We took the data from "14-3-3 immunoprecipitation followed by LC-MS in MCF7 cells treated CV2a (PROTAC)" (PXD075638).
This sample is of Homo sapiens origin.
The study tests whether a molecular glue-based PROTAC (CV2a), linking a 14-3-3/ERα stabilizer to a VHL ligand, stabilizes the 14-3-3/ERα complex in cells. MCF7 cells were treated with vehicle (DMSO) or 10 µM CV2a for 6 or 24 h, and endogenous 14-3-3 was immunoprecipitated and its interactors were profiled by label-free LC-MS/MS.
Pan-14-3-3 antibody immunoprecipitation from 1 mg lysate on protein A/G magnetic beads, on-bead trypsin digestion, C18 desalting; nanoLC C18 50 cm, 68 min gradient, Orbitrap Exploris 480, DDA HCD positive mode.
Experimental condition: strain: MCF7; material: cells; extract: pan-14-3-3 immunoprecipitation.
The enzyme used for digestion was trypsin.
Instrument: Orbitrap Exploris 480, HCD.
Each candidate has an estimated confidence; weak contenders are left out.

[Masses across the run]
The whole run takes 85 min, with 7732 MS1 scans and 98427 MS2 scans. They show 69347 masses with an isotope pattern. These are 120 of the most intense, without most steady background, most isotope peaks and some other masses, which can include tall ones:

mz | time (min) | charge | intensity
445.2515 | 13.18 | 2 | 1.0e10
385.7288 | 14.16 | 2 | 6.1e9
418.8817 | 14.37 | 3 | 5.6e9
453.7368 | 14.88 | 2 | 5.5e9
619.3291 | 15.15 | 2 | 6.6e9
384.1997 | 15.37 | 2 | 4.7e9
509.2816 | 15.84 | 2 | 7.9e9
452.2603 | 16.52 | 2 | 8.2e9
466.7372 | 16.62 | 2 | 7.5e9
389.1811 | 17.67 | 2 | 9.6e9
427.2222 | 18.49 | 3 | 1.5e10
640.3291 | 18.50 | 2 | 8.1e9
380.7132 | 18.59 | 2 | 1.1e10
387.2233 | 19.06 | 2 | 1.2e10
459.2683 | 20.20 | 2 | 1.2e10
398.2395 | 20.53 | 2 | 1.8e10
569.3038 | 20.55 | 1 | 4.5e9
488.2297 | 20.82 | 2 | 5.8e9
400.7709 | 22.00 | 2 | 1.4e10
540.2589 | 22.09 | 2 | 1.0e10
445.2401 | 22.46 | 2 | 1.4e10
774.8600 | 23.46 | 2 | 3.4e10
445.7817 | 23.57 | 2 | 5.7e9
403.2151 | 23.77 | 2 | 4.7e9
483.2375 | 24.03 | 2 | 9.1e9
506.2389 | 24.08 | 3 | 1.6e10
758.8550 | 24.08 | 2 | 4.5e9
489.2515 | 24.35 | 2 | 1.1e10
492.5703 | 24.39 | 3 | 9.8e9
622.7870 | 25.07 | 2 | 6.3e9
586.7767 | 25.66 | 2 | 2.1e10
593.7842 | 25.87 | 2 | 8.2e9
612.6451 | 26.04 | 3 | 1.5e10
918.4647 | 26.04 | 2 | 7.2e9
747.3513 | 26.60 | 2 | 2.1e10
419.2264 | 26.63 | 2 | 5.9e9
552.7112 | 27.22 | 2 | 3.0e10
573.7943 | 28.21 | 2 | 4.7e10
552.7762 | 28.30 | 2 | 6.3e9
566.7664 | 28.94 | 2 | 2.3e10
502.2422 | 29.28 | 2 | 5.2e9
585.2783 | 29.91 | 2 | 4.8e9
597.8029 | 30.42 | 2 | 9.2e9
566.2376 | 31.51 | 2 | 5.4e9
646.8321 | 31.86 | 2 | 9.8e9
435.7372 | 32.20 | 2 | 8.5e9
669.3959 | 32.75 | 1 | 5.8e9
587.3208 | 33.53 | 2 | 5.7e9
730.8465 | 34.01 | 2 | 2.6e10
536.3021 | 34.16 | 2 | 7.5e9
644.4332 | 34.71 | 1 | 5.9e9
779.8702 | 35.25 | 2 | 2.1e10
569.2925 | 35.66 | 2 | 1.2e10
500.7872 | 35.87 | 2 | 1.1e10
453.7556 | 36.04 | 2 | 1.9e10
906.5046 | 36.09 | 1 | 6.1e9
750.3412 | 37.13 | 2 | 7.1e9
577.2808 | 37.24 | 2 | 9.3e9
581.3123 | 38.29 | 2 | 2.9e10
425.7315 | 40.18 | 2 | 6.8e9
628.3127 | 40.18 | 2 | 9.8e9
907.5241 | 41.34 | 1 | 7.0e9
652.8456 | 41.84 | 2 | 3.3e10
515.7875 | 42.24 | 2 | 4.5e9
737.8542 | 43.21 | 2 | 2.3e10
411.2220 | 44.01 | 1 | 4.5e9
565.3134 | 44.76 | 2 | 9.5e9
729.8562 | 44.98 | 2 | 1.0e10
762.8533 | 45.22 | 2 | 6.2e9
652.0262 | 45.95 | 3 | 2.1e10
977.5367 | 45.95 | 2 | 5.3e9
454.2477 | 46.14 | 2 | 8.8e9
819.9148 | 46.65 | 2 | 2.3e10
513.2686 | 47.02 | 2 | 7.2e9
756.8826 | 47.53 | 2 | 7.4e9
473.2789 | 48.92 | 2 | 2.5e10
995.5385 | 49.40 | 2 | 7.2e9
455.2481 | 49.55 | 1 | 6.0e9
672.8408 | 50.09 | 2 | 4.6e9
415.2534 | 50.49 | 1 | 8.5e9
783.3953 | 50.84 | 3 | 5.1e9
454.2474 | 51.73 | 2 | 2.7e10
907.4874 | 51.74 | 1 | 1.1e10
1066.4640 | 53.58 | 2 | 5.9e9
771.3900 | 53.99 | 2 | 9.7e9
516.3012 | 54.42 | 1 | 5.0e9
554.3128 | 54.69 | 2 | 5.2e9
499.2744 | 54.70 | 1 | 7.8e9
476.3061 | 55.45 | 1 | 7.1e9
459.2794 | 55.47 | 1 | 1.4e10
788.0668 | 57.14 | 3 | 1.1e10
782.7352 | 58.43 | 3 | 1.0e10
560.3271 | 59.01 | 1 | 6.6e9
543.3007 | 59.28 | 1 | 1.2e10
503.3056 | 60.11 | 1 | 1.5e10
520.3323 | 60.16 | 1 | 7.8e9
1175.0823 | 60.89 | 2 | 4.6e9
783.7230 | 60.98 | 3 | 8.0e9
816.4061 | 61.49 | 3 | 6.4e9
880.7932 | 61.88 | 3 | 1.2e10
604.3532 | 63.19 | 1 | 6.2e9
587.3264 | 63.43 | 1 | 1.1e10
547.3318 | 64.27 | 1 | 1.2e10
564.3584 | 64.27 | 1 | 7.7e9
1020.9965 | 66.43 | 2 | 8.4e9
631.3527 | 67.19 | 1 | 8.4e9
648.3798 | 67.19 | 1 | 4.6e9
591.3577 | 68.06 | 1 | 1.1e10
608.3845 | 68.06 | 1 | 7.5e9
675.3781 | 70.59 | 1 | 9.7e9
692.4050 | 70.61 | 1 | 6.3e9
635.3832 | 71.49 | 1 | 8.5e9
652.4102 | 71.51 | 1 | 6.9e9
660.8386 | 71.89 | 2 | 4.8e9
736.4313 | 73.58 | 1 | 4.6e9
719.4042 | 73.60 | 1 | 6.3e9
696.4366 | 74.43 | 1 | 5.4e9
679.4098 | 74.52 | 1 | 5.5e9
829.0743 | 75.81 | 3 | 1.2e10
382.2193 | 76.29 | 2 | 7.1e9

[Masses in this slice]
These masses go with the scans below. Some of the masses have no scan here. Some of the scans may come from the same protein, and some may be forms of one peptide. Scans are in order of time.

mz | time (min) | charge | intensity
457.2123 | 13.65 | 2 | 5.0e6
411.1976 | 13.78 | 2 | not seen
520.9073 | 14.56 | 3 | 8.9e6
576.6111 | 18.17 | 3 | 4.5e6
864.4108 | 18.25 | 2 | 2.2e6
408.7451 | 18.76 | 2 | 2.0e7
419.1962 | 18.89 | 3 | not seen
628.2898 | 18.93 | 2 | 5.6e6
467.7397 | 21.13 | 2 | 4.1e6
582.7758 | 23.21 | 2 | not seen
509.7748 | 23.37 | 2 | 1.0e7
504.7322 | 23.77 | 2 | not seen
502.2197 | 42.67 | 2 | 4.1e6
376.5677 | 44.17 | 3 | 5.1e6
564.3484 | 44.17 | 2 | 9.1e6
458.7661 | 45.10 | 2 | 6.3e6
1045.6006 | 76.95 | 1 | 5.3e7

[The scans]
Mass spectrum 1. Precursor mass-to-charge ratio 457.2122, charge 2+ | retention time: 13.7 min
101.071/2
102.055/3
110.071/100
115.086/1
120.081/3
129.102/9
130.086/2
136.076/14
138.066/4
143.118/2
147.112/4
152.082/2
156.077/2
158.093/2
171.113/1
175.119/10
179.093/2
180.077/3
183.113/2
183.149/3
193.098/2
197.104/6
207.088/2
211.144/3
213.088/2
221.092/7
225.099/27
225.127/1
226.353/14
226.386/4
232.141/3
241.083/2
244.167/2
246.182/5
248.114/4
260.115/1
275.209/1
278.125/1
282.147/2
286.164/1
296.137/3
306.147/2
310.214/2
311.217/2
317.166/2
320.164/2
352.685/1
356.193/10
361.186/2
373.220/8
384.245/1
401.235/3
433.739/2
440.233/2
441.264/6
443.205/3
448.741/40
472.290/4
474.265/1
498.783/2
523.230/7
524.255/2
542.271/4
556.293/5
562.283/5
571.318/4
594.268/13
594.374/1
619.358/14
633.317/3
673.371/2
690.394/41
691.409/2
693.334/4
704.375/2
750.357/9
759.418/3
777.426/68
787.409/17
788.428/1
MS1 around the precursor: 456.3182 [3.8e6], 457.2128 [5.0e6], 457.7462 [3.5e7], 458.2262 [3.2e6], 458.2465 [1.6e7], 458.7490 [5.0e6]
Assigned peaks: y1 (175.119), y4 (523.230), y5 (594.268), y6 (693.334), y7 (750.357), b2 (221.092), b3 (320.164), y1-NH3 (158.093), a2 (193.098), imm(Y) (136.076)
Peptide matches:
1) YGVASTC[+57.0215]R [90%]
From: Major centromere autoantigen B (CENPB, P07199)

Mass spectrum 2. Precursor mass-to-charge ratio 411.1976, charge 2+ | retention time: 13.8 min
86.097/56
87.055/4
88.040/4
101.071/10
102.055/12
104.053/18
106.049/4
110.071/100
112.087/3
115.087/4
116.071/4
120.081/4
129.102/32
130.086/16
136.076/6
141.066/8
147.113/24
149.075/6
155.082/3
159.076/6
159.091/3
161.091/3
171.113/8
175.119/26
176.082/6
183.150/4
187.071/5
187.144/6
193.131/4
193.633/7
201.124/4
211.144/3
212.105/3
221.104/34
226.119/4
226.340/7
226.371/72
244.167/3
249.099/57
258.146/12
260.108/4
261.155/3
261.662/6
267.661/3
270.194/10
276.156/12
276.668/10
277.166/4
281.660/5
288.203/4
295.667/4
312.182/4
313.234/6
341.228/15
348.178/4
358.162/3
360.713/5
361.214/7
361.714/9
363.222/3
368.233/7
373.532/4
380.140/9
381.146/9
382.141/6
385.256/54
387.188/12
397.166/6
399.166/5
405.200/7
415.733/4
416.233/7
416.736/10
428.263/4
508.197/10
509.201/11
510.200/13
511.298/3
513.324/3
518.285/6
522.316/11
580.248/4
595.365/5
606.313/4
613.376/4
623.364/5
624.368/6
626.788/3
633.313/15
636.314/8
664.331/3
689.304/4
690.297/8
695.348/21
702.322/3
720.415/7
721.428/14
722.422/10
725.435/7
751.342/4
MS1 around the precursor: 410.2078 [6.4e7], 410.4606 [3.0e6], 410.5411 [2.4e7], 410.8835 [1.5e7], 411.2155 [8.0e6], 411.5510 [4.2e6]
Assigned peaks: y1 (147.113), y2 (276.156), y3 (405.200), y4 (518.285), y5 (633.313), y1-H2O (129.102), y1-NH3 (130.086), y2-H2O (258.146), y3-H2O (387.188), a2 (161.091), imm(L/I) (86.097), imm(D) (88.040), imm(E) (102.055)
Peptide matches:
1) TSDIEEK [90%]
From: Protein phosphatase 1 regulatory subunit 12A (PPP1R12A, O14974) (or a close relative)

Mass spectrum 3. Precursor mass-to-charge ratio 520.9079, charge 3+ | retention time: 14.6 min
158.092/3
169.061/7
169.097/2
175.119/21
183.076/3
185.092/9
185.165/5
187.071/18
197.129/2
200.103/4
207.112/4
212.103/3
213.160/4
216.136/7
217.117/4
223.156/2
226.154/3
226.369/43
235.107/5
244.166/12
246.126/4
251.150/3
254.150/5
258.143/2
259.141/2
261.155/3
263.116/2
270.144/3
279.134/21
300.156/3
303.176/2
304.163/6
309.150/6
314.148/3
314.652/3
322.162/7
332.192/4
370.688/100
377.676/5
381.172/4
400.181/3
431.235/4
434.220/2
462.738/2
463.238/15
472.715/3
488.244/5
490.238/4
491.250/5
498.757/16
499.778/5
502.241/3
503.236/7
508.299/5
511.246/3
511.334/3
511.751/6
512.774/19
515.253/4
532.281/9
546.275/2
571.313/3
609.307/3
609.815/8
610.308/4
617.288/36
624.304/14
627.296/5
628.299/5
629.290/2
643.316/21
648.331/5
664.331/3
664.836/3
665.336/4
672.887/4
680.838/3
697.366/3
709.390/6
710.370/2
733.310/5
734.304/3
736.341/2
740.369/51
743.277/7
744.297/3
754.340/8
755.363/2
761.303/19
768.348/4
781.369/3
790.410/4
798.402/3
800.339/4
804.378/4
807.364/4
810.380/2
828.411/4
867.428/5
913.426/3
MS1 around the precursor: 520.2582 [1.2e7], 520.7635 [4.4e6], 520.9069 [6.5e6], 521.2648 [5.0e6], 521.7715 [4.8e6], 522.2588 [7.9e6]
Assigned peaks: y1 (175.119), y2 (304.163), y5 (617.288), y5^2 (309.150), y6 (754.340), y6^2 (377.676), y7 (867.428), y7^2 (434.220), y9^2 (532.281), b2 (216.136), b7 (807.364), b8^2 (472.715), b11^2 (629.290), y1-NH3 (158.092), y6-H2O (736.341), y11-H3PO4^2 (624.304), b4-H3PO4 (400.181), b7-H3PO4 (709.390), precursor-H3PO4^3 (488.244)
Peptide matches:
1) SKS[+79.9663]DPVLHPSEER [95%]
From: Endosomal transmembrane epsin interactor 1 (ENTREP1, Q15884)

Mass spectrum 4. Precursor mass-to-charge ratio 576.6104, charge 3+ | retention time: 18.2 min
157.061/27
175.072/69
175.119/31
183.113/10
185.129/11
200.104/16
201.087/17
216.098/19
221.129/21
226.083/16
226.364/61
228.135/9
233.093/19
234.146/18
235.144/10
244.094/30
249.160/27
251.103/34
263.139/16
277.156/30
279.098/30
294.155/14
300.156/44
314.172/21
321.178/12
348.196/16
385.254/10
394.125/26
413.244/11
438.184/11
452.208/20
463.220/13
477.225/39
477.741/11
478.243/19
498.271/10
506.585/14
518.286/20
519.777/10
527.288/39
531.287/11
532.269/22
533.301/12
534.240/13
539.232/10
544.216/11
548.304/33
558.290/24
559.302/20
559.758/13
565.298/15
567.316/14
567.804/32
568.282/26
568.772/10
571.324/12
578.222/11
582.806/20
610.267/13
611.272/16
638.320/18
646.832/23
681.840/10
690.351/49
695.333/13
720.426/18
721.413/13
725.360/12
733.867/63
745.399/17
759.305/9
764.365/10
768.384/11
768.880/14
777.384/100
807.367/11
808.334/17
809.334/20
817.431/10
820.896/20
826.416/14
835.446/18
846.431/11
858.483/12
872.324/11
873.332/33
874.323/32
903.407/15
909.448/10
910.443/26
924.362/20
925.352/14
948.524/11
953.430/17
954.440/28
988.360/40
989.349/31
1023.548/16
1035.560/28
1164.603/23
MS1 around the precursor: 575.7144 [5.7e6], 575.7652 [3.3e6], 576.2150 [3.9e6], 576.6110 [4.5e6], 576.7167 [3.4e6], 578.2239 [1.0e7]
Assigned peaks: y2 (234.146), y3 (321.178), y5 (565.298), y7 (835.446), y8 (948.524), y9 (1035.560), y9^2 (518.286), y10 (1164.603), y10^2 (582.806), y11^2 (646.832), y12^2 (690.351), y13^2 (733.867), y14^2 (777.384), y15^2 (820.896), b2 (175.072), y7-H2O (817.431), y11-NH3^2 (638.320), y12-NH3^2 (681.840), y13-NH3^2 (725.360), y14-H2O^2 (768.384), b2-H2O (157.061), b3-H2O (244.094), y14-H2O^2 M+1 (768.880)
Peptide matches:
1) SSSSSQESLNRPFSSK [99%]
From: CLIP-associating protein 2 (CLASP2, O75122)
Probably mixed in: YDDM[+15.9949]ATC[+57.0215]MK [z=2] - b2 (279.098), b3 (394.125), y3 (438.184), y4 (539.232), y5 (610.267)

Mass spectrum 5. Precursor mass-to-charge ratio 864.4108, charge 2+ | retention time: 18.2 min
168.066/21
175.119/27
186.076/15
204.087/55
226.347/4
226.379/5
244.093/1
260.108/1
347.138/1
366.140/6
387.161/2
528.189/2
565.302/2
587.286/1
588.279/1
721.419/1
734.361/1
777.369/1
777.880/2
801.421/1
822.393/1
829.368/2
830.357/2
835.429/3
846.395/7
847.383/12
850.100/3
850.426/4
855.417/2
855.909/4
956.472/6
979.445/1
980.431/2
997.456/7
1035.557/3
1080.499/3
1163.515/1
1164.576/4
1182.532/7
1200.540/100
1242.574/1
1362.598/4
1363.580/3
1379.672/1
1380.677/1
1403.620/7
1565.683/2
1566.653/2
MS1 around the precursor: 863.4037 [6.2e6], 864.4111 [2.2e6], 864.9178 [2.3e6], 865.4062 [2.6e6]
Same neutral mass as scan 4, in a different charge state and at about the same time. Shared peaks include scan 4's y7, y9 and y14^2.
Assigned peaks: y7 (835.429), y9 (1035.557), y10 (1164.576), y12 (1379.672), y14^2 (777.369), b11 (1163.515), b3-H2O (244.093), b12-H2O (1242.574), y12 M+1 (1380.677)
Peptide matches:
1) SSSSSQESLNRPFSSK [90%]
From: CLIP-associating protein 2 (CLASP2, O75122)

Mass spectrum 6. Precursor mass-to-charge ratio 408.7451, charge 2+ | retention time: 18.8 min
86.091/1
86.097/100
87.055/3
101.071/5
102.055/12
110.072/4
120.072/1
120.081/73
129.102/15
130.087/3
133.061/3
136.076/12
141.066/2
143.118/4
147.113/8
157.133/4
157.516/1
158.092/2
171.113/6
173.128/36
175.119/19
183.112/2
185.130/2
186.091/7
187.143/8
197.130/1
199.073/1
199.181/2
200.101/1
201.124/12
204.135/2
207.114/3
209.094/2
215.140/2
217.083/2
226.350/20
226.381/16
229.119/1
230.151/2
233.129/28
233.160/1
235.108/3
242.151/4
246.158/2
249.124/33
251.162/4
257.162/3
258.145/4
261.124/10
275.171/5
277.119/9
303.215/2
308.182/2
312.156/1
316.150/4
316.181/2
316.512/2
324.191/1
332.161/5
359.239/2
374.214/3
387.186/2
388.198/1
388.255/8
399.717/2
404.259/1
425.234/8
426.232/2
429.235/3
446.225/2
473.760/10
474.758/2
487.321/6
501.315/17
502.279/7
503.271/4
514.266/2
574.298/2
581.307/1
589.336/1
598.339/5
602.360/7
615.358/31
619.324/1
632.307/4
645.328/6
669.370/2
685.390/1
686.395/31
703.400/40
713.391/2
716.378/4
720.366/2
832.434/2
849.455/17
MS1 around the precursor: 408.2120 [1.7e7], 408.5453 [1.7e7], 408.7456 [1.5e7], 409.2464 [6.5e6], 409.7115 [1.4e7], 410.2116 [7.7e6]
Assigned peaks: y1 (147.113), y2 (275.171), y3 (388.255), y4 (487.321), y6 (703.400), b2 (201.124), b4 (429.235), y1-H2O (129.102), y1-NH3 (130.087), y2-H2O (257.162), y2-NH3 (258.145), y6-H2O (685.390), b2-H2O (183.112), b3-H2O (312.156), a2 (173.128), internal SEV (316.150), imm(L/I) (86.097), imm(Q) (101.071), imm(E) (102.055)
Peptide matches:
1) ISEVLQK [95%]
From: Cytoskeleton-associated protein 4 (CKAP4, Q07065)
Probably mixed in: FEPYANPTKR [z=3] - y1 (175.119), b2 (277.119), y2 (303.215), y3 (404.259), y4 (501.315), y5 (615.358), y6 (686.395), y7 (849.455)

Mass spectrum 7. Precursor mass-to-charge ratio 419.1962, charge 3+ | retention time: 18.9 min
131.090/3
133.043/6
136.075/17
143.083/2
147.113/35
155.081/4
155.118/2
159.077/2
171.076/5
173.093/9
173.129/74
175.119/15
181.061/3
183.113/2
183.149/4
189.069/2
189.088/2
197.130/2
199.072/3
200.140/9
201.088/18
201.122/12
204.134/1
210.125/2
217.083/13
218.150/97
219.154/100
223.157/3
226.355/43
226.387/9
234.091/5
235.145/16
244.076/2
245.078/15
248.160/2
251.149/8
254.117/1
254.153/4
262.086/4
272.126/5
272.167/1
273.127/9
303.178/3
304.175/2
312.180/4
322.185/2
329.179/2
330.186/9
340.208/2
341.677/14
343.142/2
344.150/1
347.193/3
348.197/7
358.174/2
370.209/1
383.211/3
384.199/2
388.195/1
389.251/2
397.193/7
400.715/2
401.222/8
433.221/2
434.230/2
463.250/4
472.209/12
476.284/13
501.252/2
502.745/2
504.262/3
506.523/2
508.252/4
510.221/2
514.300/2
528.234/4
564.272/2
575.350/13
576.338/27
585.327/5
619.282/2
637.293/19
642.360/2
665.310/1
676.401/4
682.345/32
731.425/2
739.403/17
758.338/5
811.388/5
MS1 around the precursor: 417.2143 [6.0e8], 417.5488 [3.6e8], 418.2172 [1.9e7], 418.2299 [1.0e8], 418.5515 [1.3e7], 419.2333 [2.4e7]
Assigned peaks: y1 (175.119), y2 (312.180), y3 (472.209), y5 (682.345), y5^2 (341.677), y6 (811.388), y8^2 (528.234), b2 (201.122), y6-H2O^2 (397.193), b2-H2O (183.113), a2 (173.129), imm(C(cam)) (133.043)
Peptide matches:
1) SLDEEPIC[+57.0215]HR [99%]
From: Protein phosphatase 1 regulatory subunit 12B (PPP1R12B, O60237)

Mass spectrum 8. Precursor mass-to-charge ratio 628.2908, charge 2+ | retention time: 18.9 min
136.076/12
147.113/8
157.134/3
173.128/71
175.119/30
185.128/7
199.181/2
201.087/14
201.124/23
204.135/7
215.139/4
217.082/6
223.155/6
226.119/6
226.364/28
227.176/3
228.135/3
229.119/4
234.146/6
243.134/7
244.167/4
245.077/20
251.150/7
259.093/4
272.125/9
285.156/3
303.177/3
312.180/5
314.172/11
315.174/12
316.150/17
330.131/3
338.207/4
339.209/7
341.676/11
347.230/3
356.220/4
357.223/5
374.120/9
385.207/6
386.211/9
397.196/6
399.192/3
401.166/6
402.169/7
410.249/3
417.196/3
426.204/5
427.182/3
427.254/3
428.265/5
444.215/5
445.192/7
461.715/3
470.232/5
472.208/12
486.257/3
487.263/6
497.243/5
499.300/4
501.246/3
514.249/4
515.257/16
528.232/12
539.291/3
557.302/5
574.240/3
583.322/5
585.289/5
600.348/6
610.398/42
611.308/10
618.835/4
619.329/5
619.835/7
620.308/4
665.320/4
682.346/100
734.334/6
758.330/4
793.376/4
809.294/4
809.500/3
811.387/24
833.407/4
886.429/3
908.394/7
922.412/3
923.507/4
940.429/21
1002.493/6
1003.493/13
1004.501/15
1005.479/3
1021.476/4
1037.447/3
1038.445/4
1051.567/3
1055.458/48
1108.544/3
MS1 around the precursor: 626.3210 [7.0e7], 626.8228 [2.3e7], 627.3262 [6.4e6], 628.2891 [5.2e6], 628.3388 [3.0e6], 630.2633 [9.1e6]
The same neutral mass as scan 7, in a different charge state and at about the same time. Recurring here: that scan's b2, y1, y2, y3, y5, y5^2, y6 and y8^2.
Assigned peaks: y1 (175.119), y2 (312.180), y3 (472.208), y4 (585.289), y5 (682.346), y5^2 (341.676), y6 (811.387), y7 (940.429), y8 (1055.458), y8^2 (528.232), b2 (201.124), b3 (316.150), b4 (445.192), b5 (574.240), y5-NH3 (665.320), y6-H2O (793.376), y6-H2O^2 (397.196), y7-H2O (922.412), y7-H2O^2 (461.715), y8-H2O (1037.447), b4-H2O (427.182), a2 (173.128), a4 (417.196), internal DE-CO (217.082), internal LD (229.119), internal DE (245.077), internal EE (259.093), internal DEE (374.120), y8-H2O M+1 (1038.445)
Peptide matches:
1) SLDEEPIC[+57.0215]HR [99%]
From: Protein phosphatase 1 regulatory subunit 12B (PPP1R12B, O60237)

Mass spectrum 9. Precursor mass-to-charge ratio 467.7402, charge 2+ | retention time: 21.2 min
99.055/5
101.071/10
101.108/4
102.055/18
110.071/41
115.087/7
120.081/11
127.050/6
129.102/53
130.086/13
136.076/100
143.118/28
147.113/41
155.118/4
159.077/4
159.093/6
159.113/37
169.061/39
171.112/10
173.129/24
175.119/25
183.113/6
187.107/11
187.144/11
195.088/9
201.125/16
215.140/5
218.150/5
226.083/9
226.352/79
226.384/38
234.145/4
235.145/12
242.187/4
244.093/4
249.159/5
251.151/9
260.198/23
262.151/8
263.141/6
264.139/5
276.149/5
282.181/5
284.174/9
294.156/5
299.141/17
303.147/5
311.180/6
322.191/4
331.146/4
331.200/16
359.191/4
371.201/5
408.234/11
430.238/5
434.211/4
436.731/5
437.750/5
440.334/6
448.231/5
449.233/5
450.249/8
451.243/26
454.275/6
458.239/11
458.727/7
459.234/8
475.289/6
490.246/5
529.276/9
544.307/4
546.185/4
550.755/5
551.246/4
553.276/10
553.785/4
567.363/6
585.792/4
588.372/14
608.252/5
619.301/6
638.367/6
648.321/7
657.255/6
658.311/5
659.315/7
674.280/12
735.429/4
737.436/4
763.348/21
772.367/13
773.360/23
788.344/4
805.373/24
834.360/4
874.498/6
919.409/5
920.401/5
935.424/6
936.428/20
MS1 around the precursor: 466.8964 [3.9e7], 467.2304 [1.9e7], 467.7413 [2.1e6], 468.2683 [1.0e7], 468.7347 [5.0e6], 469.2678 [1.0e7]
Assigned peaks: y1 (147.113), y2 (260.198), y4 (490.246), y5 (619.301), y6 (805.373), b5 (674.280), y1-H2O (129.102), y1-NH3 (130.086), y2-H2O (242.187), y6-NH3 (788.344), b5-NH3 (657.255), a1 (101.108), precursor-H2O^2 (458.239), precursor-NH3^2 (458.727), imm(E) (102.055), imm(W) (159.093)
Peptide matches:
1) KWEDDLK with an M+1 precursor [85%]
From: Protein phosphatase 1 regulatory subunit 12A (PPP1R12A, O14974)

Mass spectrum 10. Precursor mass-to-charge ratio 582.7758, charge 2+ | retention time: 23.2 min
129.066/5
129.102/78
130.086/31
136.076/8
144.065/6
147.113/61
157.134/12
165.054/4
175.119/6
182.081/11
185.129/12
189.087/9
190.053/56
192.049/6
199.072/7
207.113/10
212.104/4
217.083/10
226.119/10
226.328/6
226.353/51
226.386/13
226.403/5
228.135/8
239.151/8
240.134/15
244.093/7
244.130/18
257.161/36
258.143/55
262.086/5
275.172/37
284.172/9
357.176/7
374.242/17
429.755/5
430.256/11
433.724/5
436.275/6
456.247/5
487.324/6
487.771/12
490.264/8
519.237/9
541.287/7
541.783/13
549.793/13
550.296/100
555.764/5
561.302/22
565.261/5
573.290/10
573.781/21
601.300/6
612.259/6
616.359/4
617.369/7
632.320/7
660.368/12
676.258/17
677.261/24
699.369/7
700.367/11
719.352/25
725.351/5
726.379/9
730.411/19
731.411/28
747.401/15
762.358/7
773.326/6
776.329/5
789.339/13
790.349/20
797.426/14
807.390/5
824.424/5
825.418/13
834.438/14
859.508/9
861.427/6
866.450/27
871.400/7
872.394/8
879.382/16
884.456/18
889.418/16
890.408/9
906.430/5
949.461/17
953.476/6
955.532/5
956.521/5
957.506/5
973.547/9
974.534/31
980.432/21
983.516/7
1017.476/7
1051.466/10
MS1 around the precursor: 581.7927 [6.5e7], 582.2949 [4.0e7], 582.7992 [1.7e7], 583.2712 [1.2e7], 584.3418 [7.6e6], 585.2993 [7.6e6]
Assigned peaks: y1 (175.119), y4 (519.237), y5 (632.320), y6 (719.352), y7 (879.382), y8 (980.432), y9 (1051.466), b2 (185.129), a2 (157.134)
Peptide matches:
1) IATC[+57.0215]SLC[+57.0215]SPR [90%]
From: E3 ubiquitin-protein ligase MIB1 (MIB1, Q86YT6)

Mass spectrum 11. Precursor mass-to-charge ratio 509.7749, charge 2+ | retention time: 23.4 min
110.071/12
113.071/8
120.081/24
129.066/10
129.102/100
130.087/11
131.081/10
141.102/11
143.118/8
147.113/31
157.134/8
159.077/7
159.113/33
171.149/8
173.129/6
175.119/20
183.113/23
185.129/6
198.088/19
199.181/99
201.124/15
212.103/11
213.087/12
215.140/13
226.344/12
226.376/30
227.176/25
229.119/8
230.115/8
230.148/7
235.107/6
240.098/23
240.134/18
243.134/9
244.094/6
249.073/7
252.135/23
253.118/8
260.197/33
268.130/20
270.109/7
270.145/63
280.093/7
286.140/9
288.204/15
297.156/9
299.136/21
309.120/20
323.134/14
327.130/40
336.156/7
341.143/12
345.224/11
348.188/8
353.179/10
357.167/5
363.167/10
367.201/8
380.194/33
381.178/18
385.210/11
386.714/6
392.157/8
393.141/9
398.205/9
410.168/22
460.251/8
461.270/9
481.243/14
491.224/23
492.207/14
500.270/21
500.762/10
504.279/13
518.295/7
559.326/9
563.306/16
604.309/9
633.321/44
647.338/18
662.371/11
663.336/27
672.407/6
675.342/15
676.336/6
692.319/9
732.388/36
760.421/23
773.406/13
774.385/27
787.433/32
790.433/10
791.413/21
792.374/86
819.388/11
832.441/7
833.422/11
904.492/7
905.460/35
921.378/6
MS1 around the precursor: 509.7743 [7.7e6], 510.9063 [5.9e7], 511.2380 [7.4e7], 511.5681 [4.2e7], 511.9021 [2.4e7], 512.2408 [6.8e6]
Assigned peaks: y1 (147.113), y3 (348.188), y4 (461.270), y6 (663.336), y7 (792.374), y8 (905.460), b2 (227.176), y1-H2O (129.102), y1-NH3 (130.087), a2 (199.181)
Peptide matches:
1) LIESDLNSK [95%]
From: Protein phosphatase 1 regulatory subunit 12B (PPP1R12B, O60237)

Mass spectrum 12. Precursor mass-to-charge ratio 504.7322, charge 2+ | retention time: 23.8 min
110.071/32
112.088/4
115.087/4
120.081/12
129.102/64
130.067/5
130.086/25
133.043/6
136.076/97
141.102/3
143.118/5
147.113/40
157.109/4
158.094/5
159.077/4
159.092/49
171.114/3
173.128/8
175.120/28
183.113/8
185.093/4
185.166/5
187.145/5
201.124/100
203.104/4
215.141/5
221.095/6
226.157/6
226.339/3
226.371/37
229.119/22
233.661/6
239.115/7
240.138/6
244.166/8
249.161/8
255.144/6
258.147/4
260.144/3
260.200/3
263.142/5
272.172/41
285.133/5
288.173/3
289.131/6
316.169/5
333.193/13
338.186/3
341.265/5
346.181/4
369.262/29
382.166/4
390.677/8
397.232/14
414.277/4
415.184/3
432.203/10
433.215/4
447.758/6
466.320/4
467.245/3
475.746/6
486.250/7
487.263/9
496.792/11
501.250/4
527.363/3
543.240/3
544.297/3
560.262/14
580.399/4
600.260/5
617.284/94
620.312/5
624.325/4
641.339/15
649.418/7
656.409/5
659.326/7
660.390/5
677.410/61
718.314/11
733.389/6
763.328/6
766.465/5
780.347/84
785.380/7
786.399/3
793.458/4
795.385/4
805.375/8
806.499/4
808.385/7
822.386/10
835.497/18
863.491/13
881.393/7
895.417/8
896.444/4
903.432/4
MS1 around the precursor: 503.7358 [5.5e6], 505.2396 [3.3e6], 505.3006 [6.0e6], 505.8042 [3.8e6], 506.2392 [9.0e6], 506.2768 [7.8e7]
Assigned peaks: y1 (175.120), y2 (272.172), y3 (432.203), y4 (560.262), y5 (617.284), y6 (780.347), y6^2 (390.677), b2 (229.119), y1-H2O (157.109), y1-NH3 (158.094), y2-NH3 (255.144), y4-NH3 (543.240), y5-NH3 (600.260), y6-NH3 (763.328), y6-NH3^2 (382.166), a2 (201.124), imm(R-NH3) (112.088), imm(C(cam)) (133.043), imm(Y) (136.076)
Peptide matches:
1) DLYGQC[+57.0215]PR [99%]
From: Prickle-like protein 2 (PRICKLE2, Q7Z3G6)
Probably mixed in: RVLPPNWK [z=2] - y1 (147.113), y2 (333.193), b3 (369.262), y5 (641.339), b6 (677.410), b7 (863.491)

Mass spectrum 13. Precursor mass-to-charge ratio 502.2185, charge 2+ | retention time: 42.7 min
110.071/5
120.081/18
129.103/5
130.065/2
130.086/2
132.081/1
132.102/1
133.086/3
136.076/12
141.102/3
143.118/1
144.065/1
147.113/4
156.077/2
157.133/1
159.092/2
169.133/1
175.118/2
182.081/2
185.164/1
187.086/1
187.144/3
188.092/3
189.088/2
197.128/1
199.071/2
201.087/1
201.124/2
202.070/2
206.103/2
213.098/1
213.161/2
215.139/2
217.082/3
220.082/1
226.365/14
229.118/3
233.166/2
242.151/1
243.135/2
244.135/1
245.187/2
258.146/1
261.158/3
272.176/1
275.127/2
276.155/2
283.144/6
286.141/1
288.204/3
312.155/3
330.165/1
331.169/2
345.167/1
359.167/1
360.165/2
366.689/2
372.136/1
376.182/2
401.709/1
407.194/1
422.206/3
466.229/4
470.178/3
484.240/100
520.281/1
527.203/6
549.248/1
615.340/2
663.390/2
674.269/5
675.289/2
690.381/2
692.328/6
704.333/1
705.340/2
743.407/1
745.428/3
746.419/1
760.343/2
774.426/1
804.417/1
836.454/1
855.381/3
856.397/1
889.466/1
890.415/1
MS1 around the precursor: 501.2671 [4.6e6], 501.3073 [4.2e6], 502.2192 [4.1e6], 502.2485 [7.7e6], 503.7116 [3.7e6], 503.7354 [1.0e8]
Assigned peaks: y1 (156.077), y2 (213.098), y4 (470.178), y5 (527.203), y6 (674.269), b2 (217.082), b3 (330.165), b2-H2O (199.071), b3-H2O (312.155), a2 (189.088), imm(H) (110.071), imm(F) (120.081)
Peptide matches:
1) DTLFGPC[+57.0215]GH [85%]
From: E3 ubiquitin-protein ligase MIB1 (MIB1, Q86YT6)

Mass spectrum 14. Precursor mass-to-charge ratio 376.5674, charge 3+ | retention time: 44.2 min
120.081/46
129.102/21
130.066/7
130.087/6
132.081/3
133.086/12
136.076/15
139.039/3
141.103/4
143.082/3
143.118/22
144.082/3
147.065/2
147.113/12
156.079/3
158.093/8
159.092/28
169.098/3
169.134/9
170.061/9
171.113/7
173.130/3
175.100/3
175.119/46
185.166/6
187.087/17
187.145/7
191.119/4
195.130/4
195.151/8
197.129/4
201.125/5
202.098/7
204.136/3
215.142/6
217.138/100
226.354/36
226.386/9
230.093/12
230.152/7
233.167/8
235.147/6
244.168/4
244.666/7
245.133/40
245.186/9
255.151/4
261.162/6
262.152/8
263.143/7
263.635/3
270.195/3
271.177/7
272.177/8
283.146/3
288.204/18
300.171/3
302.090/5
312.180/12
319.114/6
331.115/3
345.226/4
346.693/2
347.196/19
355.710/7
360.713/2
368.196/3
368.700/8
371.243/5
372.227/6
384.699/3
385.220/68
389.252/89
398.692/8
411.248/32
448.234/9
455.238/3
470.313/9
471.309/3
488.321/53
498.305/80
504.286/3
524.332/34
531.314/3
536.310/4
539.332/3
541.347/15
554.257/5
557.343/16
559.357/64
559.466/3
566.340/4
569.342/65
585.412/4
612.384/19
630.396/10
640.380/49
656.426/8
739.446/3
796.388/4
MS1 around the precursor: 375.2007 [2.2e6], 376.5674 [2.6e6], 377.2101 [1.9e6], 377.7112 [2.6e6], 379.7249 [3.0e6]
Assigned peaks: y1 (175.119), y2 (288.204), y3 (389.252), y3^2 (195.130), y4 (488.321), y4^2 (244.666), y5 (559.357), y6 (630.396), b2 (270.195), b3 (385.220), b4 (498.305), b5 (569.342), b6 (640.380), b7 (739.446), y1-NH3 (158.093), y2-NH3 (271.177), y3-H2O (371.243), y3-NH3 (372.227), y4-H2O (470.313), y5-H2O (541.347), y6-H2O (612.384), b3-NH3 (368.196), b6-NH3^2 (312.180), internal AA (143.082), internal AV-CO (143.118), internal AV (171.113), internal VT-CO (173.130), internal TL-CO (187.145), internal TL-H2O (197.129), internal VT (201.125), internal TL (215.142)
Peptide matches:
1) RLDLAAVTLR [99%]
From: Endosomal transmembrane epsin interactor 1 (ENTREP1, Q15884)

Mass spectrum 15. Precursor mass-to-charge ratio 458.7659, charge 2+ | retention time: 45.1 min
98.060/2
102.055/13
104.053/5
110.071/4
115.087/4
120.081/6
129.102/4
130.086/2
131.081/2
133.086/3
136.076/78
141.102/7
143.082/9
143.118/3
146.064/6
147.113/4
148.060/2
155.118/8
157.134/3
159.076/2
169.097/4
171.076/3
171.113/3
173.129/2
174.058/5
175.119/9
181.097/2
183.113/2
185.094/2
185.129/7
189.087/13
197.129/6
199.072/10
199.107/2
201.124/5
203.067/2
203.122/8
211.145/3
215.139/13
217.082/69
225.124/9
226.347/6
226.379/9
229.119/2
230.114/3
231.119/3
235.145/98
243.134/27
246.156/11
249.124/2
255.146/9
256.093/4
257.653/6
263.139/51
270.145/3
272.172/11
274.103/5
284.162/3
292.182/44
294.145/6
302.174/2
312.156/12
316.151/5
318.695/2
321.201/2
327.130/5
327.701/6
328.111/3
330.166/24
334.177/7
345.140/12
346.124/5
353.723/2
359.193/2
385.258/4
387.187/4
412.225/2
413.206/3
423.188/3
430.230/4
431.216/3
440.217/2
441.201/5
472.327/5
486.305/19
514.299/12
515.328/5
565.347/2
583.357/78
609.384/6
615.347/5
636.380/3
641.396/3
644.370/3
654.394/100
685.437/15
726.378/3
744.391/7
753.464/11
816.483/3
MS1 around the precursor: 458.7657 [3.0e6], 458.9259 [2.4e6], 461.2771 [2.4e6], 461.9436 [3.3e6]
Assigned peaks: y1 (175.119), y2 (272.172), y3 (385.258), y4 (486.305), y5 (583.357), y5^2 (292.182), y6 (654.394), y6^2 (327.701), y7 (753.464), b2 (263.139), b3 (334.177), y2-NH3 (255.146), y5-H2O (565.347), y6-H2O (636.380), y6-H2O^2 (318.695), a2 (235.145), internal AP-CO (141.102), internal VA-CO (143.118), internal AP (169.097), internal VA (171.113), internal PT-H2O (181.097), internal TI-H2O (197.129), internal PT (199.107), internal IP (211.145), internal TI (215.139), internal APT (270.145), imm(Y) (136.076)
Peptide matches:
1) YVAPTIPR [99%]
From: Protein phosphatase 1 regulatory subunit 12A (PPP1R12A, O14974)

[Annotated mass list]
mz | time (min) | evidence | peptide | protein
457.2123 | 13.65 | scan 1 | YGVASTC[+57.0215]R | CENPB
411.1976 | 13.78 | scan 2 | TSDIEEK | PPP1R12A (or a close relative)
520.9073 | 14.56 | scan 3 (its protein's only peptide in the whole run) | SKS[+79.9663]DPVLHPSEER | ENTREP1 (rests on one peptide)
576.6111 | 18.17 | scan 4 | SSSSSQESLNRPFSSK | CLASP2
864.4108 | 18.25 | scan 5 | SSSSSQESLNRPFSSK | CLASP2
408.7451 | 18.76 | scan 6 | ISEVLQK | CKAP4
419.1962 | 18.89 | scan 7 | SLDEEPIC[+57.0215]HR | PPP1R12B
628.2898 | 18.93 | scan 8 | SLDEEPIC[+57.0215]HR | PPP1R12B
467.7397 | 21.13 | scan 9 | KWEDDLK with an M+1 precursor | PPP1R12A
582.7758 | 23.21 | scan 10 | IATC[+57.0215]SLC[+57.0215]SPR | MIB1
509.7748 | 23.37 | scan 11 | LIESDLNSK | PPP1R12B
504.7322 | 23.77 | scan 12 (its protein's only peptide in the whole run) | DLYGQC[+57.0215]PR | PRICKLE2 (rests on one peptide)
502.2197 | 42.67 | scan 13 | DTLFGPC[+57.0215]GH | MIB1
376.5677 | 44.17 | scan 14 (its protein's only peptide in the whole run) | RLDLAAVTLR | ENTREP1 (rests on one peptide)
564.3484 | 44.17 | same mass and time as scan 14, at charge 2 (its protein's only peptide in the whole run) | RLDLAAVTLR | ENTREP1 (rests on one peptide)
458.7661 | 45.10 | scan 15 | YVAPTIPR | PPP1R12A
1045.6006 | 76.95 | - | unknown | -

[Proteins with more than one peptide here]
- Scans 2, 9 and 15: 3 peptides of Protein phosphatase 1 regulatory subunit 12A (PPP1R12A, O14974). These scans cover residues 496-503, 508-514 and 532-538 of its 1030 residues. 1 of the peptides could also come from a close relative.
- Scans 3 and 14: 2 peptides of Endosomal transmembrane epsin interactor 1 (ENTREP1, Q15884). These scans cover residues 273-285 and 301-310 of its 450 residues.
- Scans 7, 8 and 11: 2 peptides of Protein phosphatase 1 regulatory subunit 12B (PPP1R12B, O60237). These scans cover residues 318-326 and 711-720 of its 982 residues.
- Scans 10 and 13: 2 peptides of E3 ubiquitin-protein ligase MIB1 (MIB1, Q86YT6). These scans cover residues 828-846 of its 1006 residues.